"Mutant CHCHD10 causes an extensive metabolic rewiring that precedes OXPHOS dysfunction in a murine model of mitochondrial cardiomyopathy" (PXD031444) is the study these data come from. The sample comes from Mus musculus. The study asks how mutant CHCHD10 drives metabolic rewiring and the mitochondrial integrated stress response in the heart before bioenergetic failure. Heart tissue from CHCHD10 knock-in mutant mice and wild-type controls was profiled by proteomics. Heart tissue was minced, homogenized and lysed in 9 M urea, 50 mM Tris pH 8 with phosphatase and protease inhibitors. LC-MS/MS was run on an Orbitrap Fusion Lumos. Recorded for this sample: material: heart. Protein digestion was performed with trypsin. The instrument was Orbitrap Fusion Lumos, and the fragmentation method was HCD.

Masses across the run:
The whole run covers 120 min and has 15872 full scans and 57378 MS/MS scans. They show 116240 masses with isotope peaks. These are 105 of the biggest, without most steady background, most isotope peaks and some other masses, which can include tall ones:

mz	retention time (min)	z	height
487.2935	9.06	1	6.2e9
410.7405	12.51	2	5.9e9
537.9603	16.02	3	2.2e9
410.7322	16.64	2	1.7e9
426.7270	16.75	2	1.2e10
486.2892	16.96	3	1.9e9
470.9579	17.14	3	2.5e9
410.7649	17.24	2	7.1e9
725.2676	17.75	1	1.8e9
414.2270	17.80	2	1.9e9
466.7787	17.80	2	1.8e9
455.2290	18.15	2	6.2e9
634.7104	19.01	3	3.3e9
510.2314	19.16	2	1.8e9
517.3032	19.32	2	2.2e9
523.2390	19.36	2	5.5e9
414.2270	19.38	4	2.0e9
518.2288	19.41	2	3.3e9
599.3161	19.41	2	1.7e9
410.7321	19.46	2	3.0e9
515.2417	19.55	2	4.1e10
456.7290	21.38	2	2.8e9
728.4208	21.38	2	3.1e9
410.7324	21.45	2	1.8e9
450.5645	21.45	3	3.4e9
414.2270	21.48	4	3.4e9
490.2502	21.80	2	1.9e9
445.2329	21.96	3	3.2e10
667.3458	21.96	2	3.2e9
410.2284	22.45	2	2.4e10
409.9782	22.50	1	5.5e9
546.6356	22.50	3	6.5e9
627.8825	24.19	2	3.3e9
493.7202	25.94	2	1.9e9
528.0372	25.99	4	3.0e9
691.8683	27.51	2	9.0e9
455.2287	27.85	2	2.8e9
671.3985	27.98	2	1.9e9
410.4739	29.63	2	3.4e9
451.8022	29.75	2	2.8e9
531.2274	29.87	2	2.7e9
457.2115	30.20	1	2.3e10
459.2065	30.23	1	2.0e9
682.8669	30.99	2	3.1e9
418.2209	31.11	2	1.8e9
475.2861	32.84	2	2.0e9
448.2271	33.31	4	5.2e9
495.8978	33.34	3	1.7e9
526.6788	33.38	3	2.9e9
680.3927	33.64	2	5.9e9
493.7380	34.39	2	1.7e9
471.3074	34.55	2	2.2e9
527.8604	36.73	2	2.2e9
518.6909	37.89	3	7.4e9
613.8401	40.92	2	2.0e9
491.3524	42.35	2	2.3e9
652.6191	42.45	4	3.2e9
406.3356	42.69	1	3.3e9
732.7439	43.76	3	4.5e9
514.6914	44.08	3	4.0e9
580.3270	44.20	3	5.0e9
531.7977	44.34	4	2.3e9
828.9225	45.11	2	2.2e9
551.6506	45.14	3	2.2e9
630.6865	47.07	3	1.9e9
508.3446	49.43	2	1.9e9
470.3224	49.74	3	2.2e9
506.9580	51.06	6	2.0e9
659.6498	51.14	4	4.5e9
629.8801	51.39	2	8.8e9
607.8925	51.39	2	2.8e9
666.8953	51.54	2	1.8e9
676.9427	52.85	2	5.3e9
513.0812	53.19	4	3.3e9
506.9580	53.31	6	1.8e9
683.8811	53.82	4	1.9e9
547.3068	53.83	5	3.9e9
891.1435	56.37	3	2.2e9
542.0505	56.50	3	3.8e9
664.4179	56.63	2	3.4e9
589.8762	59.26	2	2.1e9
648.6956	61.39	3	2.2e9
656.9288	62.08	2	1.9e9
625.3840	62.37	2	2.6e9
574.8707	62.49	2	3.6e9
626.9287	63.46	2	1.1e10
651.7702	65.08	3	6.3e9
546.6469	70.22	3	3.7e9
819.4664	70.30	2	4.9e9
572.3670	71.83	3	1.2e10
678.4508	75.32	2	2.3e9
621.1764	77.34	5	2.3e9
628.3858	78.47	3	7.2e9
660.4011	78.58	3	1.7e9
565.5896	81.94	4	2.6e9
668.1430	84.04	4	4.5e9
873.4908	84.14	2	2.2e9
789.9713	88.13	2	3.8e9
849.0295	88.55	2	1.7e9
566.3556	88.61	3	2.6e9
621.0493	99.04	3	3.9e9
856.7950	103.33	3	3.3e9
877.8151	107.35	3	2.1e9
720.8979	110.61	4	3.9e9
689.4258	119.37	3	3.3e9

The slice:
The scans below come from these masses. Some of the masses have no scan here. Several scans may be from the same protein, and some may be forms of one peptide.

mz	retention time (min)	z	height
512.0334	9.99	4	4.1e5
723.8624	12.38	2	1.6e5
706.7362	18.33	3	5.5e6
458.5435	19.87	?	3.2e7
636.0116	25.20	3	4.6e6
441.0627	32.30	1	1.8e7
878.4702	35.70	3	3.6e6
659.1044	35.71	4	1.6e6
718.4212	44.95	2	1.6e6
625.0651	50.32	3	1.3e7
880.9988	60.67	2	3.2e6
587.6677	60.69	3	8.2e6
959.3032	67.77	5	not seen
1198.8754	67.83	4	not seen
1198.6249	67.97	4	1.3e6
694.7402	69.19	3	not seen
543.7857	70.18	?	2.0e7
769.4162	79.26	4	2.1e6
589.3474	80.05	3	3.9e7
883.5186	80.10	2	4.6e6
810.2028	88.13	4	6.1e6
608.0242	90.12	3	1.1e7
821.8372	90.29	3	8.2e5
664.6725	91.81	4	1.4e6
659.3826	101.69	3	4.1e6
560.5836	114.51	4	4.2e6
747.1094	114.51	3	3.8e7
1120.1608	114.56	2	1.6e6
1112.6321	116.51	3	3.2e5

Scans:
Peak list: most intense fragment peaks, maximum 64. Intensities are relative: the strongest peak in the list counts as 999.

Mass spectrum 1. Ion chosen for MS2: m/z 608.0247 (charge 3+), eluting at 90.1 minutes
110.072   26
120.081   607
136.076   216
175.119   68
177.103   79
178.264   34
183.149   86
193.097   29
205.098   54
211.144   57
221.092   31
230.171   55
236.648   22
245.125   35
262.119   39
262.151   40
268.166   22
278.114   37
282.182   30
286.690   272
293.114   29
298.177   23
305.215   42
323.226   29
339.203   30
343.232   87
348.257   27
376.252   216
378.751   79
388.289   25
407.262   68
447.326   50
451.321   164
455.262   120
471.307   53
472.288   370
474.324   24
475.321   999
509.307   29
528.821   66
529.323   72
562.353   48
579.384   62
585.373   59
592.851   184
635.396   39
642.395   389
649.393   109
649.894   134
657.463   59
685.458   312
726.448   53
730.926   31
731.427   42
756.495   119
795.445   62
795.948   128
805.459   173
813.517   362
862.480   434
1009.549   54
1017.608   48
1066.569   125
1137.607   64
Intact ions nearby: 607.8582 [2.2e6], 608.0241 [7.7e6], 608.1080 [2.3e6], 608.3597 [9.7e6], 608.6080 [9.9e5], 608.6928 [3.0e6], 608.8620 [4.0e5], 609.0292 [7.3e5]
Leading candidate: (tmtpro)-AVPLAGFGYGLPISR, 99%
Source protein: [Pyruvate dehydrogenase (acetyl-transferring)] kinase isozyme 1, mitochondrial (Pdk1, Q8BFP9)
Fragment annotation:
110.072   26 = ?
120.081   607 = F immonium
136.076   216 = Y immonium
175.119   68 = y1
177.103   79 = int(GF-28)
178.264   34 = ?
183.149   86 = int(PL-28)
193.097   29 = int(GY-28)
205.098   54 = int(GF)
211.144   57 = int(PL)
221.092   31 = int(GY)
230.171   55 = ?
236.648   22 = y4(2+)
245.125   35 = y2-17
262.119   39 = int(GFG)
262.151   40 = y2
268.166   22 = int(GLP)
278.114   37 = int(GYG)
282.182   30 = int(PLA)
286.690   272 = ?
293.114   29 = ?
298.177   23 = int(PIS)
305.215   42 = intact tag
323.226   29 = ?
339.203   30 = int(PLAG)
343.232   87 = ?
348.257   27 = a1
376.252   216 = b1
378.751   79 = ?
388.289   25 = ?
407.262   68 = ?
447.326   50 = a2
451.321   164 = ?
455.262   120 = y4-17
471.307   53 = ?
472.288   370 = y4
474.324   24 = ?
475.321   999 = b2
509.307   29 = ?
528.821   66 = ?
529.323   72 = ?
562.353   48 = ?
579.384   62 = ?
585.373   59 = y5
592.851   184 = ?
635.396   39 = ?
642.395   389 = y6
649.393   109 = ?
649.894   134 = ?
657.463   59 = a4
685.458   312 = b4
726.448   53 = ?
730.926   31 = ?
731.427   42 = ?
756.495   119 = b5
795.445   62 = ?
795.948   128 = ?
805.459   173 = y7
813.517   362 = b6
862.480   434 = y8
1009.549   54 = y9
1017.608   48 = b8
1066.569   125 = y10
1137.607   64 = y11

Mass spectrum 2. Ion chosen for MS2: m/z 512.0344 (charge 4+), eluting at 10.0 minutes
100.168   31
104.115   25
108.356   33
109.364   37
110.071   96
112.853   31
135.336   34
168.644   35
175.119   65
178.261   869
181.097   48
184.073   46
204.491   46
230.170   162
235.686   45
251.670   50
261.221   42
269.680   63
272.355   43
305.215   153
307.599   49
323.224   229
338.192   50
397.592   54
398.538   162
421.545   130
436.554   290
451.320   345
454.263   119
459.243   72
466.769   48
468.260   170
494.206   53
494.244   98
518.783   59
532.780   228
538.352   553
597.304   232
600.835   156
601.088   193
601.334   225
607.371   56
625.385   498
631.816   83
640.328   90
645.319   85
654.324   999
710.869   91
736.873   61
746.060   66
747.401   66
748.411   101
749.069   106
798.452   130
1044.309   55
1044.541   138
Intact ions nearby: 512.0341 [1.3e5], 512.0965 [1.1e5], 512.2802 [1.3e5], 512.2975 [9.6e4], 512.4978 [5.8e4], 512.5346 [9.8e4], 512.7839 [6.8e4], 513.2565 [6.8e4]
Leading candidate: K(tmtpro)NNHHEENISSK(tmtpro), 45%; alternatively (tmtpro)-KNNHHEENISSK(tmtpro), 45%
Source protein: Spectrin alpha chain, non-erythrocytic 1 (Sptan1, P16546)
Fragment annotation (first sequence):
100.168   31 = ?
104.115   25 = ?
108.356   33 = ?
109.364   37 = ?
110.071   96 = H immonium
112.853   31 = ?
135.336   34 = ?
168.644   35 = ?
175.119   65 = ?
178.261   869 = ?
181.097   48 = ?
184.073   46 = ?
204.491   46 = ?
230.170   162 = ?
235.686   45 = ?
251.670   50 = ?
261.221   42 = ?
269.680   63 = y2(2+)
272.355   43 = ?
305.215   153 = intact tag
307.599   49 = ?
323.224   229 = ?
338.192   50 = ?
397.592   54 = ?
398.538   162 = b7(3+)
421.545   130 = ?
436.554   290 = b8(3+)
451.320   345 = y1
454.263   119 = ?
459.243   72 = ?
466.769   48 = ?
468.260   170 = b5(2+)
494.206   53 = ?
494.244   98 = ?
518.783   59 = ?
532.780   228 = b6(2+)
538.352   553 = y2
597.304   232 = b7(2+)
600.835   156 = ?
601.088   193 = ?
601.334   225 = ?
607.371   56 = y3-18
625.385   498 = y3
631.816   83 = ?
640.328   90 = ?
645.319   85 = b8-18(2+)
654.324   999 = b8(2+)
710.869   91 = b9(2+)
736.873   61 = ?
746.060   66 = ?
747.401   66 = ?
748.411   101 = ?
749.069   106 = ?
798.452   130 = b4
1044.309   55 = ?
1044.541   138 = ?

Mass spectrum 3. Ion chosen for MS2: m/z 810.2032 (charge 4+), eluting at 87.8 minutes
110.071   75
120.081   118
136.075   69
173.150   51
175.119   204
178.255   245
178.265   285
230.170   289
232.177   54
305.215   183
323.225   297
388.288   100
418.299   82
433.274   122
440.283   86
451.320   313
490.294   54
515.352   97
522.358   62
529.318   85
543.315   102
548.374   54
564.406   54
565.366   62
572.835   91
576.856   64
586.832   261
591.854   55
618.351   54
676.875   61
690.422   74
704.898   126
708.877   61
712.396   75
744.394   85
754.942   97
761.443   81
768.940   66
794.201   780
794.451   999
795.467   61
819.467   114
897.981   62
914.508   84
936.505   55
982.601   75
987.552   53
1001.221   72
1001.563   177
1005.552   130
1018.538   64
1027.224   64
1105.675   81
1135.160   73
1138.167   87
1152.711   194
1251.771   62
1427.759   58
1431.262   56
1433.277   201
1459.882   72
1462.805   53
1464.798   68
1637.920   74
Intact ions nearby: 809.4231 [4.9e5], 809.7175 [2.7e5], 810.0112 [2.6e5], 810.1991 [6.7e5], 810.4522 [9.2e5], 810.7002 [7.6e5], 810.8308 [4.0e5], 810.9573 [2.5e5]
Leading candidate: unknown

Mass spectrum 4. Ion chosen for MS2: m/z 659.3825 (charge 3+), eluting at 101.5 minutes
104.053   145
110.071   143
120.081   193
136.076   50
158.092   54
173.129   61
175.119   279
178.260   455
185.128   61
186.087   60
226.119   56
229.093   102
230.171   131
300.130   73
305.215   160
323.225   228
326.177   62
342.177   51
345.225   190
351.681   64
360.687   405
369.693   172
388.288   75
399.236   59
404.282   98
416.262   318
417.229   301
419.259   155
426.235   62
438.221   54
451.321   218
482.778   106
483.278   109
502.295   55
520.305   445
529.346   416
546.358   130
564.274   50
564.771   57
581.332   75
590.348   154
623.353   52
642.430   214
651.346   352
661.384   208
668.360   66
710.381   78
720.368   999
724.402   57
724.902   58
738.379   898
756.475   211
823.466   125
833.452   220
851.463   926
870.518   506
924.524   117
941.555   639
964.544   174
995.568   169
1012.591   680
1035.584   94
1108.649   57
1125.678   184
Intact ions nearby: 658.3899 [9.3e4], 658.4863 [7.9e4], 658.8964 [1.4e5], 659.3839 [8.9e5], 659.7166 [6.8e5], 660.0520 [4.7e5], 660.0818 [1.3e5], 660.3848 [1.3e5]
Leading candidate: (tmtpro)-NTMSLLAANNLLAGLR, 99%
Source protein: Glyoxylate reductase/hydroxypyruvate reductase (Grhpr, Q91Z53)
Fragment annotation:
104.053   145 = M immonium
110.071   143 = ?
120.081   193 = ?
136.076   50 = ?
158.092   54 = y1-17
173.129   61 = ?
175.119   279 = y1
178.260   455 = ?
185.128   61 = int(LA)
186.087   60 = int(AN)
226.119   56 = ?
229.093   102 = int(NN)
230.171   131 = ?
300.130   73 = int(ANN)
305.215   160 = intact tag
323.225   228 = ?
326.177   62 = ?
342.177   51 = int(NNL)
345.225   190 = y3
351.681   64 = ?
360.687   405 = ?
369.693   172 = ?
388.288   75 = ?
399.236   59 = y4-17
404.282   98 = ?
416.262   318 = y4
417.229   301 = ?
419.259   155 = b1
426.235   62 = ?
438.221   54 = ?
451.321   218 = ?
482.778   106 = ?
483.278   109 = ?
502.295   55 = b2-18
520.305   445 = b2
529.346   416 = y5
546.358   130 = ?
564.274   50 = ?
564.771   57 = ?
581.332   75 = ?
590.348   154 = ?
623.353   52 = a3
642.430   214 = y6
651.346   352 = b3
661.384   208 = ?
668.360   66 = ?
710.381   78 = a4
720.368   999 = b4-18
724.402   57 = ?
724.902   58 = ?
738.379   898 = b4
756.475   211 = y7
823.466   125 = a5
833.452   220 = b5-18
851.463   926 = b5
870.518   506 = y8
924.524   117 = y9-17
941.555   639 = y9
964.544   174 = b6
995.568   169 = y10-17
1012.591   680 = y10
1035.584   94 = b7
1108.649   57 = y11-17
1125.678   184 = y11

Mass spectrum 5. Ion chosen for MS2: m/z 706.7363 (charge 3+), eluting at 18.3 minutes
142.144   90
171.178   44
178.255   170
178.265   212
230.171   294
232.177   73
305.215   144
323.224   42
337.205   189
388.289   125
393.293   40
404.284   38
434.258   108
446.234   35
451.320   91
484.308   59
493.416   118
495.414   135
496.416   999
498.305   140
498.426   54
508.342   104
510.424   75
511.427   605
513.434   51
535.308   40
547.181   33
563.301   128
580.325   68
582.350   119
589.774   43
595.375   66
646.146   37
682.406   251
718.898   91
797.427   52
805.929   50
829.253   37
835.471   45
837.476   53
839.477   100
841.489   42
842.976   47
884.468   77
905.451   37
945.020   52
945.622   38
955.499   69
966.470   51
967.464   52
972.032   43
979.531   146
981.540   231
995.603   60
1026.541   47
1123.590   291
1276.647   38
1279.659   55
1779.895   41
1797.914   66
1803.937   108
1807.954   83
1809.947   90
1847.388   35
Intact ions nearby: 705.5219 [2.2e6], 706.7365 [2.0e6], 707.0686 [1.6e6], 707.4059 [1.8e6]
Leading candidate: (tmtpro)-EEK(tmtpro)PAASDSSGK(tmtpro), 99%
Source protein: TFG protein (Tfg, Q9Z1A1)
Fragment annotation:
142.144   90 = ?
171.178   44 = ?
178.255   170 = ?
178.265   212 = ?
230.171   294 = ?
232.177   73 = ?
305.215   144 = intact tag
323.224   42 = ?
337.205   189 = ?
388.289   125 = ?
393.293   40 = ?
404.284   38 = ?
434.258   108 = b1
446.234   35 = ?
451.320   91 = y1
484.308   59 = ?
493.416   118 = ?
495.414   135 = ?
496.416   999 = ?
498.305   140 = b3(2+)
498.426   54 = ?
508.342   104 = y2
510.424   75 = ?
511.427   605 = ?
513.434   51 = ?
535.308   40 = a2
547.181   33 = ?
563.301   128 = b2
580.325   68 = ?
582.350   119 = b5(2+)
589.774   43 = ?
595.375   66 = y3
646.146   37 = ?
682.406   251 = y4
718.898   91 = b8(2+)
797.427   52 = y5
805.929   50 = b10(2+)
829.253   37 = ?
835.471   45 = ?
837.476   53 = ?
839.477   100 = ?
841.489   42 = ?
842.976   47 = y11(2+)
884.468   77 = y6
905.451   37 = ?
945.020   52 = ?
945.622   38 = ?
955.499   69 = y7
966.470   51 = ?
967.464   52 = ?
972.032   43 = ?
979.531   146 = ?
981.540   231 = ?
995.603   60 = b3
1026.541   47 = y8
1123.590   291 = y9
1276.647   38 = ?
1279.659   55 = ?
1779.895   41 = ?
1797.914   66 = ?
1803.937   108 = ?
1807.954   83 = ?
1809.947   90 = ?
1847.388   35 = ?

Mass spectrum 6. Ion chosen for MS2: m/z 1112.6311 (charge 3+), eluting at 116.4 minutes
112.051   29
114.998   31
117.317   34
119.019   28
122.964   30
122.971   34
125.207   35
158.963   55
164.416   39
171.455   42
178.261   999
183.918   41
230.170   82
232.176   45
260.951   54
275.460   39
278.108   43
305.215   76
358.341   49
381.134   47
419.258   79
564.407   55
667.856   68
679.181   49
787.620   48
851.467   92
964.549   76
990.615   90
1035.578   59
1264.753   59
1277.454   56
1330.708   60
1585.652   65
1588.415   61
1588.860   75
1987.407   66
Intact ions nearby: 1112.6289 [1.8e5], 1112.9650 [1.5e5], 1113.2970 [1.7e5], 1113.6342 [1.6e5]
Against scan 4, this peptide measures about 1359.75 Da heavier. Recurring here: scan 4's b1, b5, b6 and b7.
Leading candidate: (tmtpro)-NTMSLLAANNLLAGLRGEAMPSELK(tmtpro)L, 60%; alternatively other, 40%
Source protein: Glyoxylate reductase/hydroxypyruvate reductase (Grhpr, Q91Z53), if the peptide is right
Fragment annotation:
112.051   29 = ?
114.998   31 = ?
117.317   34 = ?
119.019   28 = ?
122.964   30 = ?
122.971   34 = ?
125.207   35 = ?
158.963   55 = ?
164.416   39 = ?
171.455   42 = ?
178.261   999 = ?
183.918   41 = ?
230.170   82 = ?
232.176   45 = ?
260.951   54 = ?
275.460   39 = ?
278.108   43 = ?
305.215   76 = intact tag
358.341   49 = ?
381.134   47 = ?
419.258   79 = b1
564.407   55 = y2
667.856   68 = ?
679.181   49 = ?
787.620   48 = ?
851.467   92 = b5
964.549   76 = b6
990.615   90 = y6
1035.578   59 = b7
1264.753   59 = ?
1277.454   56 = ?
1330.708   60 = ?
1585.652   65 = ?
1588.415   61 = ?
1588.860   75 = ?
1987.407   66 = ?

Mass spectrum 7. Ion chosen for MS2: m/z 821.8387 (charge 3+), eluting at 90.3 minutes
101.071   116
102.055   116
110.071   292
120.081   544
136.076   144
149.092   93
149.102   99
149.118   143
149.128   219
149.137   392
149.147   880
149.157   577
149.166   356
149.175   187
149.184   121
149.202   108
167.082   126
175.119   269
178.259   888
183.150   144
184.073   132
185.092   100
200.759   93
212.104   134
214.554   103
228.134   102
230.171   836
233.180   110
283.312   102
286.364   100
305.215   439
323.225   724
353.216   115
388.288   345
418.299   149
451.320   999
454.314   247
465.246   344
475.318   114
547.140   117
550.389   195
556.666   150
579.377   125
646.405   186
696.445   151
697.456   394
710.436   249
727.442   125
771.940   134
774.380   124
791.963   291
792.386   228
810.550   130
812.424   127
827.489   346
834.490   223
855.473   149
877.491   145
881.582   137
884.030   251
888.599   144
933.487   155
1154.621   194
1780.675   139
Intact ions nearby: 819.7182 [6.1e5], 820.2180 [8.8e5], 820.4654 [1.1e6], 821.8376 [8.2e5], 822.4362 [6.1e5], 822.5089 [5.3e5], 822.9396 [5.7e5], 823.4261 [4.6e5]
Leading candidate: (tmtpro)-GLK(tmtpro)PWTQYAIFVK(tmtpro), 98%
Source protein: Insulin receptor (Insr, P15208)
Fragment annotation:
101.071   116 = Q immonium
102.055   116 = ?
110.071   292 = ?
120.081   544 = F immonium
136.076   144 = Y immonium
149.092   93 = ?
149.102   99 = ?
149.118   143 = ?
149.128   219 = ?
149.137   392 = ?
149.147   880 = ?
149.157   577 = ?
149.166   356 = ?
149.175   187 = ?
149.184   121 = ?
149.202   108 = ?
167.082   126 = ?
175.119   269 = ?
178.259   888 = ?
183.150   144 = ?
184.073   132 = ?
185.092   100 = ?
200.759   93 = ?
212.104   134 = ?
214.554   103 = ?
228.134   102 = ?
230.171   836 = ?
233.180   110 = ?
283.312   102 = ?
286.364   100 = ?
305.215   439 = intact tag
323.225   724 = ?
353.216   115 = ?
388.288   345 = ?
418.299   149 = ?
451.320   999 = y1
454.314   247 = b3(2+)
465.246   344 = ?
475.318   114 = b2
547.140   117 = ?
550.389   195 = y2
556.666   150 = ?
579.377   125 = ?
646.405   186 = b6(2+)
696.445   151 = ?
697.456   394 = y3
710.436   249 = b7(2+)
727.442   125 = ?
771.940   134 = ?
774.380   124 = ?
791.963   291 = b8(2+)
792.386   228 = ?
810.550   130 = y4
812.424   127 = ?
827.489   346 = b9(2+)
834.490   223 = ?
855.473   149 = ?
877.491   145 = ?
881.582   137 = y5
884.030   251 = b10(2+)
888.599   144 = ?
933.487   155 = ?
1154.621   194 = ?
1780.675   139 = ?

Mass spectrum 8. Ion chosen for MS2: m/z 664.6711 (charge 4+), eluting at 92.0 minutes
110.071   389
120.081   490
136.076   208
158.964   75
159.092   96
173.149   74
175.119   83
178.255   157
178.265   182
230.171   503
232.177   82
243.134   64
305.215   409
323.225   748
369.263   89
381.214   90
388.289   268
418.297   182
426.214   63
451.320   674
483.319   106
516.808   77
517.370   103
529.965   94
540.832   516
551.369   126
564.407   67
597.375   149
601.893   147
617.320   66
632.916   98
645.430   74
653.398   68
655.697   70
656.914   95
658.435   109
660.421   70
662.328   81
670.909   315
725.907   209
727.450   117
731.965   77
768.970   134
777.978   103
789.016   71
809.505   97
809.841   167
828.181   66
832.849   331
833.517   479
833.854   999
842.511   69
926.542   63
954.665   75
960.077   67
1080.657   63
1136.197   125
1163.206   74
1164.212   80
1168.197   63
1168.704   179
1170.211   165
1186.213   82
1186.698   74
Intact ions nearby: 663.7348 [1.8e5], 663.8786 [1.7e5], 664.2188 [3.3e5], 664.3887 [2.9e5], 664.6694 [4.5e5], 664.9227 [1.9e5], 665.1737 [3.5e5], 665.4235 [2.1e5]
Leading candidate: (tmtpro)-K(tmtpro)VEDLFLTFAK(tmtpro)K(tmtpro), 99%
Source protein: Spectrin alpha chain, non-erythrocytic 1 (Sptan1, P16546)
Fragment annotation:
110.071   389 = ?
120.081   490 = F immonium
136.076   208 = ?
158.964   75 = ?
159.092   96 = ?
173.149   74 = ?
175.119   83 = ?
178.255   157 = ?
178.265   182 = ?
230.171   503 = ?
232.177   82 = ?
243.134   64 = ?
305.215   409 = intact tag
323.225   748 = ?
369.263   89 = b1(2+)
381.214   90 = ?
388.289   268 = ?
418.297   182 = ?
426.214   63 = ?
451.320   674 = y1
483.319   106 = b3(2+)
516.808   77 = ?
517.370   103 = ?
529.965   94 = ?
540.832   516 = b4(2+)
551.369   126 = y4(2+)
564.407   67 = ?
597.375   149 = b5(2+)
601.893   147 = y5(2+)
617.320   66 = ?
632.916   98 = ?
645.430   74 = ?
653.398   68 = ?
655.697   70 = ?
656.914   95 = ?
658.435   109 = y6(2+)
660.421   70 = precursor-17(4+)
662.328   81 = ?
670.909   315 = b6(2+)
725.907   209 = ?
727.450   117 = b7(2+)
731.965   77 = y7(2+)
768.970   134 = b8-18(2+)
777.978   103 = b8(2+)
789.016   71 = ?
809.505   97 = ?
809.841   167 = ?
828.181   66 = ?
832.849   331 = ?
833.517   479 = ?
833.854   999 = ?
842.511   69 = b9-18(2+)
926.542   63 = ?
954.665   75 = y3
960.077   67 = y11(2+)
1080.657   63 = b4
1136.197   125 = ?
1163.206   74 = ?
1164.212   80 = ?
1168.197   63 = ?
1168.704   179 = ?
1170.211   165 = ?
1186.213   82 = ?
1186.698   74 = ?

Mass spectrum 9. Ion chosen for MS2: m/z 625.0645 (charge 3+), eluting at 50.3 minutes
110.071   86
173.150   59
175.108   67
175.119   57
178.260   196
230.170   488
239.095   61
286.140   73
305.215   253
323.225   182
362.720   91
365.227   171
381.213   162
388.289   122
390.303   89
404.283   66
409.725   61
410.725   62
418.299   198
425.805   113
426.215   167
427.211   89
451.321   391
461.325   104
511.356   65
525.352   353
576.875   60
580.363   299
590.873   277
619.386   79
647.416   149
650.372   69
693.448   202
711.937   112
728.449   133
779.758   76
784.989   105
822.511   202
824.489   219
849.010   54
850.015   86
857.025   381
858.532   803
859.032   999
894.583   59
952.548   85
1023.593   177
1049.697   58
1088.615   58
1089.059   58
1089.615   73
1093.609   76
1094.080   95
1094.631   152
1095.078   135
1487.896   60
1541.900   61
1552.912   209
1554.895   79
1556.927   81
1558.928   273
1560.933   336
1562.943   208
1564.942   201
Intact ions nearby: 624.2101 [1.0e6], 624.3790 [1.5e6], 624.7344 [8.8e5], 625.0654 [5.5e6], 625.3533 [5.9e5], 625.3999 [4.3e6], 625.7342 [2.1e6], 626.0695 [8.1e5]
Leading candidate: (tmtpro)-LK(tmtpro)AQMIEK(tmtpro), 99%
Source protein: Spectrin alpha chain, non-erythrocytic 1 (Sptan1, P16546)
Fragment annotation:
110.071   86 = ?
173.150   59 = ?
175.108   67 = ?
175.119   57 = ?
178.260   196 = ?
230.170   488 = ?
239.095   61 = ?
286.140   73 = ?
305.215   253 = intact tag
323.225   182 = ?
362.720   91 = ?
365.227   171 = ?
381.213   162 = ?
388.289   122 = ?
390.303   89 = a1
404.283   66 = ?
409.725   61 = ?
410.725   62 = ?
418.299   198 = b1
425.805   113 = b2(2+)
426.215   167 = ?
427.211   89 = ?
451.321   391 = y1
461.325   104 = b3(2+)
511.356   65 = ?
525.352   353 = b4(2+)
576.875   60 = ?
580.363   299 = y2
590.873   277 = b5(2+)
619.386   79 = precursor-17(3+)
647.416   149 = b6(2+)
650.372   69 = ?
693.448   202 = y3
711.937   112 = b7(2+)
728.449   133 = y7(2+)
779.758   76 = ?
784.989   105 = ?
822.511   202 = ?
824.489   219 = y4
849.010   54 = ?
850.015   86 = ?
857.025   381 = ?
858.532   803 = ?
859.032   999 = ?
894.583   59 = ?
952.548   85 = y5
1023.593   177 = y6
1049.697   58 = b4
1088.615   58 = ?
1089.059   58 = ?
1089.615   73 = ?
1093.609   76 = ?
1094.080   95 = ?
1094.631   152 = ?
1095.078   135 = ?
1487.896   60 = ?
1541.900   61 = ?
1552.912   209 = ?
1554.895   79 = ?
1556.927   81 = ?
1558.928   273 = ?
1560.933   336 = ?
1562.943   208 = ?
1564.942   201 = ?

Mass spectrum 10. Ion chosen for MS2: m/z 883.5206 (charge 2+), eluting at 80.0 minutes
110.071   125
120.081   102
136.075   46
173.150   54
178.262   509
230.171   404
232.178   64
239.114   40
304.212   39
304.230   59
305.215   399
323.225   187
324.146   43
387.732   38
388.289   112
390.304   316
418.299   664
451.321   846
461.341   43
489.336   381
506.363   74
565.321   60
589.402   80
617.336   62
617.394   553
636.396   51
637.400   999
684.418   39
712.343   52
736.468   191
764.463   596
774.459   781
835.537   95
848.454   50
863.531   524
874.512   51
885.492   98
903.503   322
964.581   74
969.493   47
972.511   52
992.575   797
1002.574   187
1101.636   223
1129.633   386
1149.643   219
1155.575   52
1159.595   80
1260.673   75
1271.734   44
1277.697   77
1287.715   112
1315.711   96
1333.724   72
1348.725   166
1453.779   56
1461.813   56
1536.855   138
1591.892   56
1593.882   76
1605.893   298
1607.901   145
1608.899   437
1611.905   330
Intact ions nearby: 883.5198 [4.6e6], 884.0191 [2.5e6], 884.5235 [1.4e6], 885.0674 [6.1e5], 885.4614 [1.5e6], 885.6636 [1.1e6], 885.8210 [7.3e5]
Leading candidate: (tmtpro)-LAQFVEHWK(tmtpro), 99%
Source protein: Spectrin alpha chain, non-erythrocytic 1 (Sptan1, P16546)
Fragment annotation:
110.071   125 = H immonium
120.081   102 = F immonium
136.075   46 = ?
173.150   54 = ?
178.262   509 = ?
230.171   404 = ?
232.178   64 = ?
239.114   40 = ?
304.212   39 = ?
304.230   59 = ?
305.215   399 = intact tag
323.225   187 = ?
324.146   43 = int(HW)
387.732   38 = ?
388.289   112 = ?
390.304   316 = a1
418.299   664 = b1
451.321   846 = y1
461.341   43 = a2
489.336   381 = b2
506.363   74 = ?
565.321   60 = b7(2+)
589.402   80 = a3
617.336   62 = ?
617.394   553 = b3
636.396   51 = ?
637.400   999 = y2
684.418   39 = ?
712.343   52 = ?
736.468   191 = a4
764.463   596 = b4
774.459   781 = y3
835.537   95 = a5
848.454   50 = ?
863.531   524 = b5
874.512   51 = precursor-18(2+)
885.492   98 = y4-18
903.503   322 = y4
964.581   74 = a6
969.493   47 = ?
972.511   52 = ?
992.575   797 = b6
1002.574   187 = y5
1101.636   223 = a7
1129.633   386 = b7
1149.643   219 = y6
1155.575   52 = ?
1159.595   80 = ?
1260.673   75 = y7-17
1271.734   44 = ?
1277.697   77 = y7
1287.715   112 = a8
1315.711   96 = b8
1333.724   72 = ?
1348.725   166 = y8
1453.779   56 = ?
1461.813   56 = ?
1536.855   138 = ?
1591.892   56 = ?
1593.882   76 = ?
1605.893   298 = ?
1607.901   145 = ?
1608.899   437 = ?
1611.905   330 = ?

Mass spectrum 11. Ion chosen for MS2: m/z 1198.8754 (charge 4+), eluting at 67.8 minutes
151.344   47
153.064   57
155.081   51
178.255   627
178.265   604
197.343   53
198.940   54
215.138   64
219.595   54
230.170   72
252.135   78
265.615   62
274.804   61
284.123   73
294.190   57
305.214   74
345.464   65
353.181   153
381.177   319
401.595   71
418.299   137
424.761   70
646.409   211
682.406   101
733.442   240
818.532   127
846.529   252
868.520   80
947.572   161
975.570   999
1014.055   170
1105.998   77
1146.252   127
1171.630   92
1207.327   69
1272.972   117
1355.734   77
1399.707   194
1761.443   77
Leading candidate: (tmtpro)-LLDSLEPPGEPGPSTSIPENDTVDGREEK(tmtpro)PAASDSSGK(tmtpro) with an M+1 precursor, 60%; alternatively (tmtpro)-LLDSLEPPGEPGPSTSIPEN(deam)DTVDGREEK(tmtpro)PAASDSSGK(tmtpro), 30%
Source protein: TFG protein (Tfg, Q9Z1A1)
Fragment annotation (first sequence):
151.344   47 = ?
153.064   57 = ?
155.081   51 = int(PG)
178.255   627 = ?
178.265   604 = ?
197.343   53 = ?
198.940   54 = ?
215.138   64 = ?
219.595   54 = ?
230.170   72 = ?
252.135   78 = int(PPG)
265.615   62 = ?
274.804   61 = ?
284.123   73 = int(PGE)
294.190   57 = ?
305.214   74 = intact tag
345.464   65 = ?
353.181   153 = ?
381.177   319 = int(EPPG)
401.595   71 = ?
418.299   137 = b1
424.761   70 = ?
646.409   211 = b3
682.406   101 = y4
733.442   240 = b4
818.532   127 = a5
846.529   252 = b5
868.520   80 = ?
947.572   161 = a6
975.570   999 = b6
1014.055   170 = y14(2+)
1105.998   77 = ?
1146.252   127 = y28(3+)
1171.630   92 = y17(2+)
1207.327   69 = ?
1272.972   117 = y32(3+)
1355.734   77 = b10
1399.707   194 = b35(3+)
1761.443   77 = ?

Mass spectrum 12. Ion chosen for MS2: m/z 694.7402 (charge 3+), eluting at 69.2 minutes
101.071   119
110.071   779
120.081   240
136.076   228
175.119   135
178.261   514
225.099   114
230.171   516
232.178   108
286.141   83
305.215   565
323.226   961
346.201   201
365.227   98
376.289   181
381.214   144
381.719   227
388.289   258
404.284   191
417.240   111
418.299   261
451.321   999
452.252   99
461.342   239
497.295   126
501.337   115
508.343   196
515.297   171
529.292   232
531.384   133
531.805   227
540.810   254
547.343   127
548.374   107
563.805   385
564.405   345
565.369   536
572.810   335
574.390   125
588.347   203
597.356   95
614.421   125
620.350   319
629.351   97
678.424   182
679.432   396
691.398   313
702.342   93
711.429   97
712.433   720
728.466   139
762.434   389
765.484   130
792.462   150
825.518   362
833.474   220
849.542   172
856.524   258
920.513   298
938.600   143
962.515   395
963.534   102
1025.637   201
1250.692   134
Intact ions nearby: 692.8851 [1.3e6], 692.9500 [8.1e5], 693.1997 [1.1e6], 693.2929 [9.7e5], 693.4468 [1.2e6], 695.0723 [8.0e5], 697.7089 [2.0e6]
Leading candidate: (tmtpro)-M(ox)LLNQHSLLFGGK(tmtpro), 99%
Source protein: [Pyruvate dehydrogenase (acetyl-transferring)] kinase isozyme 1, mitochondrial (Pdk1, Q8BFP9)
Fragment annotation:
101.071   119 = Q immonium
110.071   779 = H immonium
120.081   240 = F immonium
136.076   228 = ?
175.119   135 = ?
178.261   514 = ?
225.099   114 = ?
230.171   516 = ?
232.178   108 = ?
286.141   83 = ?
305.215   565 = intact tag
323.226   961 = ?
346.201   201 = ?
365.227   98 = ?
376.289   181 = ?
381.214   144 = ?
381.719   227 = ?
388.289   258 = ?
404.284   191 = ?
417.240   111 = ?
418.299   261 = ?
451.321   999 = y1
452.252   99 = b1
461.342   239 = ?
497.295   126 = ?
501.337   115 = b2-64
508.343   196 = y2
515.297   171 = ?
529.292   232 = b6(2+)
531.384   133 = ?
531.805   227 = ?
540.810   254 = ?
547.343   127 = ?
548.374   107 = ?
563.805   385 = b7-18(2+)
564.405   345 = ?
565.369   536 = y3
572.810   335 = b7(2+)
574.390   125 = ?
588.347   203 = ?
597.356   95 = ?
614.421   125 = b3-64
620.350   319 = b8-18(2+)
629.351   97 = b8(2+)
678.424   182 = b3
679.432   396 = ?
691.398   313 = ?
702.342   93 = ?
711.429   97 = ?
712.433   720 = y4
728.466   139 = b4-64
762.434   389 = ?
765.484   130 = ?
792.462   150 = b4
825.518   362 = y5
833.474   220 = ?
849.542   172 = ?
856.524   258 = b5-64
920.513   298 = b5
938.600   143 = y6
962.515   395 = ?
963.534   102 = ?
1025.637   201 = y7
1250.692   134 = ?

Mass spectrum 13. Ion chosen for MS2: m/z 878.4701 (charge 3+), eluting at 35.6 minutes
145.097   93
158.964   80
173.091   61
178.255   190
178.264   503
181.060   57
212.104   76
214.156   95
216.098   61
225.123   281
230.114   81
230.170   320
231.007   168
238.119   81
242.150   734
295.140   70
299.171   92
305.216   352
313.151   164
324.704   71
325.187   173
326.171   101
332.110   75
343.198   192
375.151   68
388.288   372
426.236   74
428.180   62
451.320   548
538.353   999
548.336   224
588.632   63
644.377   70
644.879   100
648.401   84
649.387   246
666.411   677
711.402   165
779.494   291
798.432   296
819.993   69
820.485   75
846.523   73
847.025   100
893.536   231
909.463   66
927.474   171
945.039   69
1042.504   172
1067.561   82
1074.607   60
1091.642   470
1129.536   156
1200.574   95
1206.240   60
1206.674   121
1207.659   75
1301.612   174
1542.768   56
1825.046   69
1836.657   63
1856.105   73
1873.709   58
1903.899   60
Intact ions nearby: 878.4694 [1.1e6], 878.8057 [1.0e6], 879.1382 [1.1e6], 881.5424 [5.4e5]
Leading candidate: LQTASDESYK(tmtpro)DPTNIQSK(tmtpro), 99%
Source protein: Spectrin alpha chain, non-erythrocytic 1 (Sptan1, P16546)
Fragment annotation:
145.097   93 = int(TA-28)
158.964   80 = ?
173.091   61 = int(TA)
178.255   190 = ?
178.264   503 = ?
181.060   57 = ?
212.104   76 = int(QT-18)
214.156   95 = a2
216.098   61 = int(TN)
225.123   281 = b2-17
230.114   81 = int(QT)
230.170   320 = ?
231.007   168 = ?
238.119   81 = ?
242.150   734 = b2
295.140   70 = int(PTN-18)
299.171   92 = ?
305.216   352 = intact tag
313.151   164 = int(PTN)
324.704   71 = y3-18(2+)
325.187   173 = b3-18
326.171   101 = b3-17
332.110   75 = int(SDE)
343.198   192 = b3
375.151   68 = int(TASD)
388.288   372 = ?
426.236   74 = int(PTNI)
428.180   62 = int(DPTN)
451.320   548 = y1
538.353   999 = y2
548.336   224 = int(K(tmtpro)D)
588.632   63 = ?
644.377   70 = ?
644.879   100 = ?
648.401   84 = y3-18
649.387   246 = y3-17
666.411   677 = y3
711.402   165 = int(YK(tmtpro)D)
779.494   291 = y4
798.432   296 = int(SYK(tmtpro)D)
819.993   69 = y9(2+)
820.485   75 = ?
846.523   73 = ?
847.025   100 = ?
893.536   231 = y5
909.463   66 = ?
927.474   171 = ?
945.039   69 = y11(2+)
1042.504   172 = ?
1067.561   82 = ?
1074.607   60 = y7-17
1091.642   470 = y7
1129.536   156 = ?
1200.574   95 = ?
1206.240   60 = ?
1206.674   121 = y8
1207.659   75 = ?
1301.612   174 = ?
1542.768   56 = b11
1825.046   69 = ?
1836.657   63 = ?
1856.105   73 = ?
1873.709   58 = ?
1903.899   60 = ?

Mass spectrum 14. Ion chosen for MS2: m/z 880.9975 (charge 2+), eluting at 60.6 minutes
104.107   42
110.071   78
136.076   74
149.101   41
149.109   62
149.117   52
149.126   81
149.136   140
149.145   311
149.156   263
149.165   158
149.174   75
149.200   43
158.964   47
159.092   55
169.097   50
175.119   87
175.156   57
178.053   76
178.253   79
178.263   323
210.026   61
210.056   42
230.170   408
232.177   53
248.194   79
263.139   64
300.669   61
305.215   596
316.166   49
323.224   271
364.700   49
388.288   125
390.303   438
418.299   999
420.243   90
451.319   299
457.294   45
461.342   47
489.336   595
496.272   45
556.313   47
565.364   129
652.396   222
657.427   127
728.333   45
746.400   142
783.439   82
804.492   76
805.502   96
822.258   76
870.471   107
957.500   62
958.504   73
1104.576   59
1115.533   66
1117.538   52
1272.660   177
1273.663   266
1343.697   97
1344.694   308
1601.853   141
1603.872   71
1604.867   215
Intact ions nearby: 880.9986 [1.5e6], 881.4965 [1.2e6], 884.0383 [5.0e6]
Leading candidate: (tmtpro)-IAPAFSSMSNK(tmtpro), 99%
Source protein: Thioredoxin-like protein 1 (Txnl1, Q8CDN6)
Fragment annotation:
104.107   42 = ?
110.071   78 = ?
136.076   74 = ?
149.101   41 = ?
149.109   62 = ?
149.117   52 = ?
149.126   81 = ?
149.136   140 = ?
149.145   311 = ?
149.156   263 = ?
149.165   158 = ?
149.174   75 = ?
149.200   43 = ?
158.964   47 = ?
159.092   55 = ?
169.097   50 = ?
175.119   87 = ?
175.156   57 = ?
178.053   76 = ?
178.253   79 = ?
178.263   323 = ?
210.026   61 = ?
210.056   42 = ?
230.170   408 = ?
232.177   53 = ?
248.194   79 = ?
263.139   64 = ?
300.669   61 = ?
305.215   596 = intact tag
316.166   49 = int(PAF)
323.224   271 = ?
364.700   49 = ?
388.288   125 = ?
390.303   438 = a1
418.299   999 = b1
420.243   90 = ?
451.319   299 = y1
457.294   45 = ?
461.342   47 = a2
489.336   595 = b2
496.272   45 = ?
556.313   47 = ?
565.364   129 = y2
652.396   222 = y3
657.427   127 = b4
728.333   45 = ?
746.400   142 = ?
783.439   82 = y4
804.492   76 = b5
805.502   96 = ?
822.258   76 = ?
870.471   107 = y5
957.500   62 = y6
958.504   73 = y6 iso1
1104.576   59 = y7
1115.533   66 = ?
1117.538   52 = ?
1272.660   177 = y9
1273.663   266 = y9 iso1
1343.697   97 = y10
1344.694   308 = ?
1601.853   141 = ?
1603.872   71 = ?
1604.867   215 = ?

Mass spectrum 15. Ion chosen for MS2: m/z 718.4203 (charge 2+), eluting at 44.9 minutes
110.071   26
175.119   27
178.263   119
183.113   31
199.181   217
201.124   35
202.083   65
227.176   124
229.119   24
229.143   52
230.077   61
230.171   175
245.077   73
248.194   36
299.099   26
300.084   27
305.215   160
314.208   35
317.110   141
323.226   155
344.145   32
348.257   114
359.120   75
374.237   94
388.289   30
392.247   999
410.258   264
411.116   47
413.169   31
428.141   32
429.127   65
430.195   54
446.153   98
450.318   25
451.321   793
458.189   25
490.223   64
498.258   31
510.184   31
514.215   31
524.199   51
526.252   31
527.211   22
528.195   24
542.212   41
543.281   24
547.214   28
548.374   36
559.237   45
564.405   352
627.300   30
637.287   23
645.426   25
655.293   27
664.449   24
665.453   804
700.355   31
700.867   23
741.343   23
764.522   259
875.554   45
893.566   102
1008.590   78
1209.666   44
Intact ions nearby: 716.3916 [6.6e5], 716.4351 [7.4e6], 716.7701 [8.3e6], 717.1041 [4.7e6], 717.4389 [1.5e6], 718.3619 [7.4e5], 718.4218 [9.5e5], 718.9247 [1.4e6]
Leading candidate: LLSNDEVTIK(tmtpro), 99%
Source protein: TFG protein (Tfg, Q9Z1A1)
Fragment annotation:
110.071   26 = ?
175.119   27 = ?
178.263   119 = ?
183.113   31 = int(LS-18)
199.181   217 = a2
201.124   35 = int(LS)
202.083   65 = int(SN)
227.176   124 = b2
229.119   24 = int(EV)
229.143   52 = ?
230.077   61 = int(ND)
230.171   175 = ?
245.077   73 = int(DE)
248.194   36 = ?
299.099   26 = int(SND-18)
300.084   27 = ?
305.215   160 = intact tag
314.208   35 = b3
317.110   141 = int(SND)
323.226   155 = ?
344.145   32 = int(DEV)
348.257   114 = ?
359.120   75 = int(NDE)
374.237   94 = ?
388.289   30 = ?
392.247   999 = ?
410.258   264 = ?
411.116   47 = ?
413.169   31 = ?
428.141   32 = ?
429.127   65 = ?
430.195   54 = int(LSND)
446.153   98 = int(SNDE)
450.318   25 = ?
451.321   793 = y1
458.189   25 = int(NDEV)
490.223   64 = ?
498.258   31 = ?
510.184   31 = ?
514.215   31 = ?
524.199   51 = ?
526.252   31 = b5-17
527.211   22 = ?
528.195   24 = ?
542.212   41 = ?
543.281   24 = b5
547.214   28 = ?
548.374   36 = ?
559.237   45 = ?
564.405   352 = y2
627.300   30 = ?
637.287   23 = ?
645.426   25 = ?
655.293   27 = b6-17
664.449   24 = ?
665.453   804 = y3
700.355   31 = ?
700.867   23 = ?
741.343   23 = ?
764.522   259 = y4
875.554   45 = y5-18
893.566   102 = y5
1008.590   78 = y6
1209.666   44 = y8

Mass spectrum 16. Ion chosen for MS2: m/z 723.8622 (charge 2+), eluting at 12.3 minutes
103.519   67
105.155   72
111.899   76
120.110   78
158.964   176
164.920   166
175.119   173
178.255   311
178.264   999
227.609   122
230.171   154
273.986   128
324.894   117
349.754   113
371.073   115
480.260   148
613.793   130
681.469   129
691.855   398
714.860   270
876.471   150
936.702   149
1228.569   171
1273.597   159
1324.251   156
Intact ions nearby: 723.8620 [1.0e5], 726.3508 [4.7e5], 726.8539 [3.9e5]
Leading candidate: none found

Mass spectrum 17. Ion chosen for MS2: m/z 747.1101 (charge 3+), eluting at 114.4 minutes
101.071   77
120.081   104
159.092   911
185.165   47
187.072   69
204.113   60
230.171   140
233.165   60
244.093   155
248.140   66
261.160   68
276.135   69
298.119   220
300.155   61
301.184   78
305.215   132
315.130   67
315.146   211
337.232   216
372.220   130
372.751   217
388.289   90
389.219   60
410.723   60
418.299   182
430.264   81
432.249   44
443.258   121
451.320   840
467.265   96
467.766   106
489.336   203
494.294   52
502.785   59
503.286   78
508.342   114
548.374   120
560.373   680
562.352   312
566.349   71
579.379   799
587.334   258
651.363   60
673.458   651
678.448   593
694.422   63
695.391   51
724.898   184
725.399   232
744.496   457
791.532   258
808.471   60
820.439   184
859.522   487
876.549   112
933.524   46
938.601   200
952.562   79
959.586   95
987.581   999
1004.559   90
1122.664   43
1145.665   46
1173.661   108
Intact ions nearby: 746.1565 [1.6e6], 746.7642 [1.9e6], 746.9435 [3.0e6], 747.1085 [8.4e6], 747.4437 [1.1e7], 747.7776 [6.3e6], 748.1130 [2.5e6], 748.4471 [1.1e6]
Leading candidate: (tmtpro)-LAALADQWQFLVQK(tmtpro), 99%
Source protein: Spectrin alpha chain, non-erythrocytic 1 (Sptan1, P16546)
Fragment annotation:
101.071   77 = Q immonium
120.081   104 = F immonium
159.092   911 = W immonium
185.165   47 = ?
187.072   69 = int(AD)
204.113   60 = ?
230.171   140 = ?
233.165   60 = int(FL-28)
244.093   155 = int(DQ)
248.140   66 = int(QF-28)
261.160   68 = int(FL)
276.135   69 = int(QF)
298.119   220 = ?
300.155   61 = int(LAD)
301.184   78 = ?
305.215   132 = intact tag
315.130   67 = int(ADQ)
315.146   211 = int(QW)
337.232   216 = ?
372.220   130 = ?
372.751   217 = ?
388.289   90 = ?
389.219   60 = int(QFL)
410.723   60 = ?
418.299   182 = b1
430.264   81 = ?
432.249   44 = ?
443.258   121 = ?
451.320   840 = y1
467.265   96 = ?
467.766   106 = ?
489.336   203 = b2
494.294   52 = ?
502.785   59 = ?
503.286   78 = ?
508.342   114 = ?
548.374   120 = ?
560.373   680 = b3
562.352   312 = y2-17
566.349   71 = ?
579.379   799 = y2
587.334   258 = ?
651.363   60 = ?
673.458   651 = b4
678.448   593 = y3
694.422   63 = ?
695.391   51 = ?
724.898   184 = ?
725.399   232 = ?
744.496   457 = b5
791.532   258 = y4
808.471   60 = ?
820.439   184 = ?
859.522   487 = b6
876.549   112 = ?
933.524   46 = ?
938.601   200 = y5
952.562   79 = ?
959.586   95 = a7
987.581   999 = b7
1004.559   90 = ?
1122.664   43 = ?
1145.665   46 = a8
1173.661   108 = b8
Likely co-fragmented peptide: (tmtpro)-SLADELALVDVLEDK(tmtpro), 3+, precursor 746.77. Ions: 566.349 = y2; 695.391 = y3; 808.471 = y4; 820.439 = b5; 933.524 = b6; 1004.559 = b7

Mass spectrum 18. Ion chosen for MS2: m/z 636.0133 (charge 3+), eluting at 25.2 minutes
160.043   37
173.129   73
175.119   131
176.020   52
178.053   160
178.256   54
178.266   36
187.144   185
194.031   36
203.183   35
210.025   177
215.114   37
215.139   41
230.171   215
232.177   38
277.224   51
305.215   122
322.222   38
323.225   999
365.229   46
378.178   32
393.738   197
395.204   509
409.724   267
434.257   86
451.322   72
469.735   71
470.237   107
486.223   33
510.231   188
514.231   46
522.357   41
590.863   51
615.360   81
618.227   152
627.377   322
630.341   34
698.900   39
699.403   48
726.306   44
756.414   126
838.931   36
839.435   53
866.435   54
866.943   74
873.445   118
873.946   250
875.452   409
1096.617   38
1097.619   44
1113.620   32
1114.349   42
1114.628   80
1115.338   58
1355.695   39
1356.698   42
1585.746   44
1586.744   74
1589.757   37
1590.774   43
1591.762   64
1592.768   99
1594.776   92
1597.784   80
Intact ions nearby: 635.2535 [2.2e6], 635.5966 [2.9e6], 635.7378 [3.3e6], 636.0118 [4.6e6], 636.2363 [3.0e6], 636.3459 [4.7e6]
Leading candidate: (tmtpro)-ENSLK(tmtpro)TDDYGR, 99%
Source protein: Spectrin alpha chain, non-erythrocytic 1 (Sptan1, P16546)
Fragment annotation:
160.043   37 = ?
173.129   73 = ?
175.119   131 = y1
176.020   52 = ?
178.053   160 = ?
178.256   54 = ?
178.266   36 = ?
187.144   185 = ?
194.031   36 = ?
203.183   35 = ?
210.025   177 = ?
215.114   37 = y2-17
215.139   41 = ?
230.171   215 = ?
232.177   38 = ?
277.224   51 = ?
305.215   122 = intact tag
322.222   38 = ?
323.225   999 = ?
365.229   46 = ?
378.178   32 = y3-17
393.738   197 = ?
395.204   509 = y3
409.724   267 = ?
434.257   86 = b1
451.322   72 = ?
469.735   71 = ?
470.237   107 = ?
486.223   33 = ?
510.231   188 = y4
514.231   46 = ?
522.357   41 = ?
590.863   51 = b5(2+)
615.360   81 = ?
618.227   152 = ?
627.377   322 = ?
630.341   34 = precursor-17(3+)
698.900   39 = b7(2+)
699.403   48 = b7(2+) iso1
726.306   44 = y6
756.414   126 = b8(2+)
838.931   36 = ?
839.435   53 = ?
866.435   54 = ?
866.943   74 = ?
873.445   118 = ?
873.946   250 = ?
875.452   409 = ?
1096.617   38 = ?
1097.619   44 = ?
1113.620   32 = ?
1114.349   42 = ?
1114.628   80 = ?
1115.338   58 = ?
1355.695   39 = ?
1356.698   42 = ?
1585.746   44 = ?
1586.744   74 = ?
1589.757   37 = ?
1590.774   43 = ?
1591.762   64 = ?
1592.768   99 = ?
1594.776   92 = ?
1597.784   80 = ?

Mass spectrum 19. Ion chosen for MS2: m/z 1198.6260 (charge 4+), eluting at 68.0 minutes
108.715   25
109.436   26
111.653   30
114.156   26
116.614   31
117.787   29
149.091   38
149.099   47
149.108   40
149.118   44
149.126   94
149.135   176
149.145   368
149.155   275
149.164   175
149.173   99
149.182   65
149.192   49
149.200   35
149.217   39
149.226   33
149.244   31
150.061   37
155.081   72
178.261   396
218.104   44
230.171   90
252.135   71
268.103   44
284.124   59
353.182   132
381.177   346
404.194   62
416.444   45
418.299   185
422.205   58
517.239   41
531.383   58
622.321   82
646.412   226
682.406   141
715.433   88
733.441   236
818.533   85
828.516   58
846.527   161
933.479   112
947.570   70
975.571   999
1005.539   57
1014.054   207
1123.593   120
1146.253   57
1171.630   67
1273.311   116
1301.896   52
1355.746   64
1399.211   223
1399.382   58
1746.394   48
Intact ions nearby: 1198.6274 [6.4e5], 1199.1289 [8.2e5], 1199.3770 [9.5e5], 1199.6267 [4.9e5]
Leading candidate: (tmtpro)-LLDSLEPPGEPGPSTSIPENDTVDGREEK(tmtpro)PAASDSSGK(tmtpro), 90%
Source protein: TFG protein (Tfg, Q9Z1A1)
Fragment annotation:
108.715   25 = ?
109.436   26 = ?
111.653   30 = ?
114.156   26 = ?
116.614   31 = ?
117.787   29 = ?
149.091   38 = ?
149.099   47 = ?
149.108   40 = ?
149.118   44 = ?
149.126   94 = ?
149.135   176 = ?
149.145   368 = ?
149.155   275 = ?
149.164   175 = ?
149.173   99 = ?
149.182   65 = ?
149.192   49 = ?
149.200   35 = ?
149.217   39 = ?
149.226   33 = ?
149.244   31 = ?
150.061   37 = ?
155.081   72 = int(PG)
178.261   396 = ?
218.104   44 = ?
230.171   90 = ?
252.135   71 = int(PPG)
268.103   44 = ?
284.124   59 = int(PGE)
353.182   132 = ?
381.177   346 = int(EPPG)
404.194   62 = ?
416.444   45 = ?
418.299   185 = b1
422.205   58 = ?
517.239   41 = ?
531.383   58 = b2
622.321   82 = ?
646.412   226 = b3
682.406   141 = y4
715.433   88 = b4-18
733.441   236 = b4
818.533   85 = a5
828.516   58 = b5-18
846.527   161 = b5
933.479   112 = ?
947.570   70 = a6
975.571   999 = b6
1005.539   57 = y14-17(2+)
1014.054   207 = y14(2+)
1123.593   120 = y9
1146.253   57 = y28(3+)
1171.630   67 = y17(2+)
1273.311   116 = ?
1301.896   52 = ?
1355.746   64 = b10
1399.211   223 = y21(2+)
1399.382   58 = ?
1746.394   48 = ?

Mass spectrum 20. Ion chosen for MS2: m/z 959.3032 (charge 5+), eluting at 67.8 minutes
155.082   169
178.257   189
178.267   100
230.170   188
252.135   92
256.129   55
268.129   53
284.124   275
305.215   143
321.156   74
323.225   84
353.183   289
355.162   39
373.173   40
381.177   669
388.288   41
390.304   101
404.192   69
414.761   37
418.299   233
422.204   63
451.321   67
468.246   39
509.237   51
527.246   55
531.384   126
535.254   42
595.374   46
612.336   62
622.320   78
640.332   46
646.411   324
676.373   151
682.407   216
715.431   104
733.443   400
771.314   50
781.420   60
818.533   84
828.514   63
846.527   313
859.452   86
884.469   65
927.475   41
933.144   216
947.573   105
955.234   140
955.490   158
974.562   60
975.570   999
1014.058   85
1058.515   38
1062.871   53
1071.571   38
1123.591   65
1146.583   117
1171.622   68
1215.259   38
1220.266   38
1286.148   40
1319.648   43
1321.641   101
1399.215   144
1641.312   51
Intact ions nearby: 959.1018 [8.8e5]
Leading candidate: (tmtpro)-LLDSLEPPGEPGPSTSIPENDTVDGREEK(tmtpro)PAASDSSGK(tmtpro) with an M+1 precursor, 90%
Source protein: TFG protein (Tfg, Q9Z1A1)
Fragment annotation:
155.082   169 = int(PG)
178.257   189 = ?
178.267   100 = ?
230.170   188 = ?
252.135   92 = int(PPG)
256.129   55 = ?
268.129   53 = ?
284.124   275 = int(PGE)
305.215   143 = intact tag
321.156   74 = ?
323.225   84 = ?
353.183   289 = ?
355.162   39 = ?
373.173   40 = int(PSTS)
381.177   669 = int(EPPG)
388.288   41 = ?
390.304   101 = a1
404.192   69 = ?
414.761   37 = ?
418.299   233 = b1
422.204   63 = ?
451.321   67 = y1
468.246   39 = ?
509.237   51 = ?
527.246   55 = int(PGPSTS)
531.384   126 = b2
535.254   42 = int(PPGEPG)
595.374   46 = y3
612.336   62 = ?
622.320   78 = ?
640.332   46 = ?
646.411   324 = b3
676.373   151 = y14(3+)
682.407   216 = y4
715.431   104 = b4-18
733.443   400 = b4
771.314   50 = ?
781.420   60 = y17(3+)
818.533   84 = a5
828.514   63 = b5-18
846.527   313 = b5
859.452   86 = ?
884.469   65 = y6
927.475   41 = ?
933.144   216 = y21(3+)
947.573   105 = a6
955.234   140 = ?
955.490   158 = ?
974.562   60 = ?
975.570   999 = b6
1014.058   85 = y14(2+)
1058.515   38 = ?
1062.871   53 = ?
1071.571   38 = y15(2+)
1123.591   65 = y9
1146.583   117 = ?
1171.622   68 = y17(2+)
1215.259   38 = ?
1220.266   38 = ?
1286.148   40 = ?
1319.648   43 = ?
1321.641   101 = ?
1399.215   144 = y21(2+)
1641.312   51 = ?

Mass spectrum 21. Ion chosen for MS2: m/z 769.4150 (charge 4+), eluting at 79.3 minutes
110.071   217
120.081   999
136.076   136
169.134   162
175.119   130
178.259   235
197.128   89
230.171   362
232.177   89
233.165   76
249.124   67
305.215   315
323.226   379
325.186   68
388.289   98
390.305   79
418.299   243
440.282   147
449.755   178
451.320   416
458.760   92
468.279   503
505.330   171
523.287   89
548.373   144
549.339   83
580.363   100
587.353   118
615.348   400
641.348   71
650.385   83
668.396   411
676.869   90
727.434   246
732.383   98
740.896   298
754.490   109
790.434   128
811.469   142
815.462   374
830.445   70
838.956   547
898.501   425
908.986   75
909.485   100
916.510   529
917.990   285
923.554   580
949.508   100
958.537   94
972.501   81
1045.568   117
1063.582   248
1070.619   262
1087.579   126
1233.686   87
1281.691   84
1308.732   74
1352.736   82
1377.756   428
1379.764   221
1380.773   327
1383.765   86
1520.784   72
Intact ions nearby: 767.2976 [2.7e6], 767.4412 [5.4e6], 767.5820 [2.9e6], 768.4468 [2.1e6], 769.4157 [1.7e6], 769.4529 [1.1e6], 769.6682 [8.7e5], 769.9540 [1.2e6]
Leading candidate: (tmtpro)-ISYFTFIGTPVQATNM(ox)NDFK(tmtpro)R, 90%
Source protein: Thioredoxin-like protein 1 (Txnl1, Q8CDN6)
Fragment annotation:
110.071   217 = ?
120.081   999 = F immonium
136.076   136 = Y immonium
169.134   162 = ?
175.119   130 = y1
178.259   235 = ?
197.128   89 = ?
230.171   362 = ?
232.177   89 = ?
233.165   76 = ?
249.124   67 = ?
305.215   315 = intact tag
323.226   379 = ?
325.186   68 = int(PVQ)
388.289   98 = ?
390.305   79 = a1
418.299   243 = b1
440.282   147 = ?
449.755   178 = ?
451.320   416 = ?
458.760   92 = ?
468.279   503 = ?
505.330   171 = b2
523.287   89 = ?
548.373   144 = ?
549.339   83 = ?
580.363   100 = ?
587.353   118 = ?
615.348   400 = ?
641.348   71 = ?
650.385   83 = b3-18
668.396   411 = b3
676.869   90 = ?
727.434   246 = ?
732.383   98 = ?
740.896   298 = ?
754.490   109 = y3
790.434   128 = ?
811.469   142 = ?
815.462   374 = b4
830.445   70 = ?
838.956   547 = ?
898.501   425 = b5-18
908.986   75 = ?
909.485   100 = ?
916.510   529 = b5
917.990   285 = ?
923.554   580 = ?
949.508   100 = ?
958.537   94 = ?
972.501   81 = ?
1045.568   117 = b6-18
1063.582   248 = b6
1070.619   262 = ?
1087.579   126 = ?
1233.686   87 = b8
1281.691   84 = y8-64
1308.732   74 = ?
1352.736   82 = ?
1377.756   428 = ?
1379.764   221 = ?
1380.773   327 = ?
1383.765   86 = ?
1520.784   72 = ?
Likely co-fragmented peptide: (tmtpro)-YFPVFEK(tmtpro), 2+, precursor 769.45. Ions: 451.320 = y1; 580.363 = y2; 615.348 = b2; 727.434 = y3; 811.469 = b4; 923.554 = y5; 958.537 = b5; 1070.619 = y6; 1087.579 = b6

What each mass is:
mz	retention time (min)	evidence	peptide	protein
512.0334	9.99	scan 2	K(tmtpro)NNHHEENISSK(tmtpro) (site uncertain)	Sptan1
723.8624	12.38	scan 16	unknown	-
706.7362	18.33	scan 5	(tmtpro)-EEK(tmtpro)PAASDSSGK(tmtpro)	Tfg
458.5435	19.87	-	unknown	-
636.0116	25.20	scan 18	(tmtpro)-ENSLK(tmtpro)TDDYGR	Sptan1
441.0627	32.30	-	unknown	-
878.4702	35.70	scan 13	LQTASDESYK(tmtpro)DPTNIQSK(tmtpro)	Sptan1
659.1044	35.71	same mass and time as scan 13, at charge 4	LQTASDESYK(tmtpro)DPTNIQSK(tmtpro)	Sptan1
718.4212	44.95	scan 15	LLSNDEVTIK(tmtpro)	Tfg
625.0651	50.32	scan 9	(tmtpro)-LK(tmtpro)AQMIEK(tmtpro)	Sptan1
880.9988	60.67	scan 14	(tmtpro)-IAPAFSSMSNK(tmtpro)	Txnl1
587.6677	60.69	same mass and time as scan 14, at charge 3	(tmtpro)-IAPAFSSMSNK(tmtpro)	Txnl1
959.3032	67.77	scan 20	(tmtpro)-LLDSLEPPGEPGPSTSIPENDTVDGREEK(tmtpro)PAASDSSGK(tmtpro) with an M+1 precursor	Tfg
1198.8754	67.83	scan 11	(tmtpro)-LLDSLEPPGEPGPSTSIPENDTVDGREEK(tmtpro)PAASDSSGK(tmtpro) with an M+1 precursor (uncertain)	Tfg
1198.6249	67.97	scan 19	(tmtpro)-LLDSLEPPGEPGPSTSIPENDTVDGREEK(tmtpro)PAASDSSGK(tmtpro)	Tfg
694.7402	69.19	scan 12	(tmtpro)-M(ox)LLNQHSLLFGGK(tmtpro)	Pdk1
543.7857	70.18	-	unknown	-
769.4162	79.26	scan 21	(tmtpro)-ISYFTFIGTPVQATNM(ox)NDFK(tmtpro)R	Txnl1
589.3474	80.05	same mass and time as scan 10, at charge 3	(tmtpro)-LAQFVEHWK(tmtpro)	Sptan1
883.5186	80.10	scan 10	(tmtpro)-LAQFVEHWK(tmtpro)	Sptan1
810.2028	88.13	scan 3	unknown	-
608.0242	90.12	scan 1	(tmtpro)-AVPLAGFGYGLPISR	Pdk1
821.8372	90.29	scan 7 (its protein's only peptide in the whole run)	(tmtpro)-GLK(tmtpro)PWTQYAIFVK(tmtpro)	Insr (rests on one peptide)
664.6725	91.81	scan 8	(tmtpro)-K(tmtpro)VEDLFLTFAK(tmtpro)K(tmtpro)	Sptan1
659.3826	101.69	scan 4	(tmtpro)-NTMSLLAANNLLAGLR	Grhpr
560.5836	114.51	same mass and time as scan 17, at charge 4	(tmtpro)-LAALADQWQFLVQK(tmtpro)	Sptan1
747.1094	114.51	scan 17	(tmtpro)-LAALADQWQFLVQK(tmtpro)	Sptan1
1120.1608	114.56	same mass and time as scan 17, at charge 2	(tmtpro)-LAALADQWQFLVQK(tmtpro)	Sptan1
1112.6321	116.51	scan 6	(tmtpro)-NTMSLLAANNLLAGLRGEAMPSELK(tmtpro)L (uncertain)	Grhpr, if the peptide is right

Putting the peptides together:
- Scans 1 and 12: 2 peptides of [Pyruvate dehydrogenase (acetyl-transferring)] kinase isozyme 1, mitochondrial (Pdk1, Q8BFP9). These scans cover residues 193-205 and 347-361 of its 434 residues.
- Scans 2, 8, 9, 10, 13, 17 and 18: 7 peptides of Spectrin alpha chain, non-erythrocytic 1 (Sptan1, P16546). These scans cover residues 1536-1543, 1571-1588, 1633-1646, 1845-1853, 1939-1950, 1996-2006 and 2088-2099 of its 2472 residues.
- Scans 5, 11, 15, 19 and 20: 3 peptides of TFG protein (Tfg, Q9Z1A1). These scans cover residues 48-57 and 119-156 of its 397 residues.
- Scans 14 and 21: 2 peptides of Thioredoxin-like protein 1 (Txnl1, Q8CDN6). These scans cover residues 40-50 and 260-280 of its 289 residues.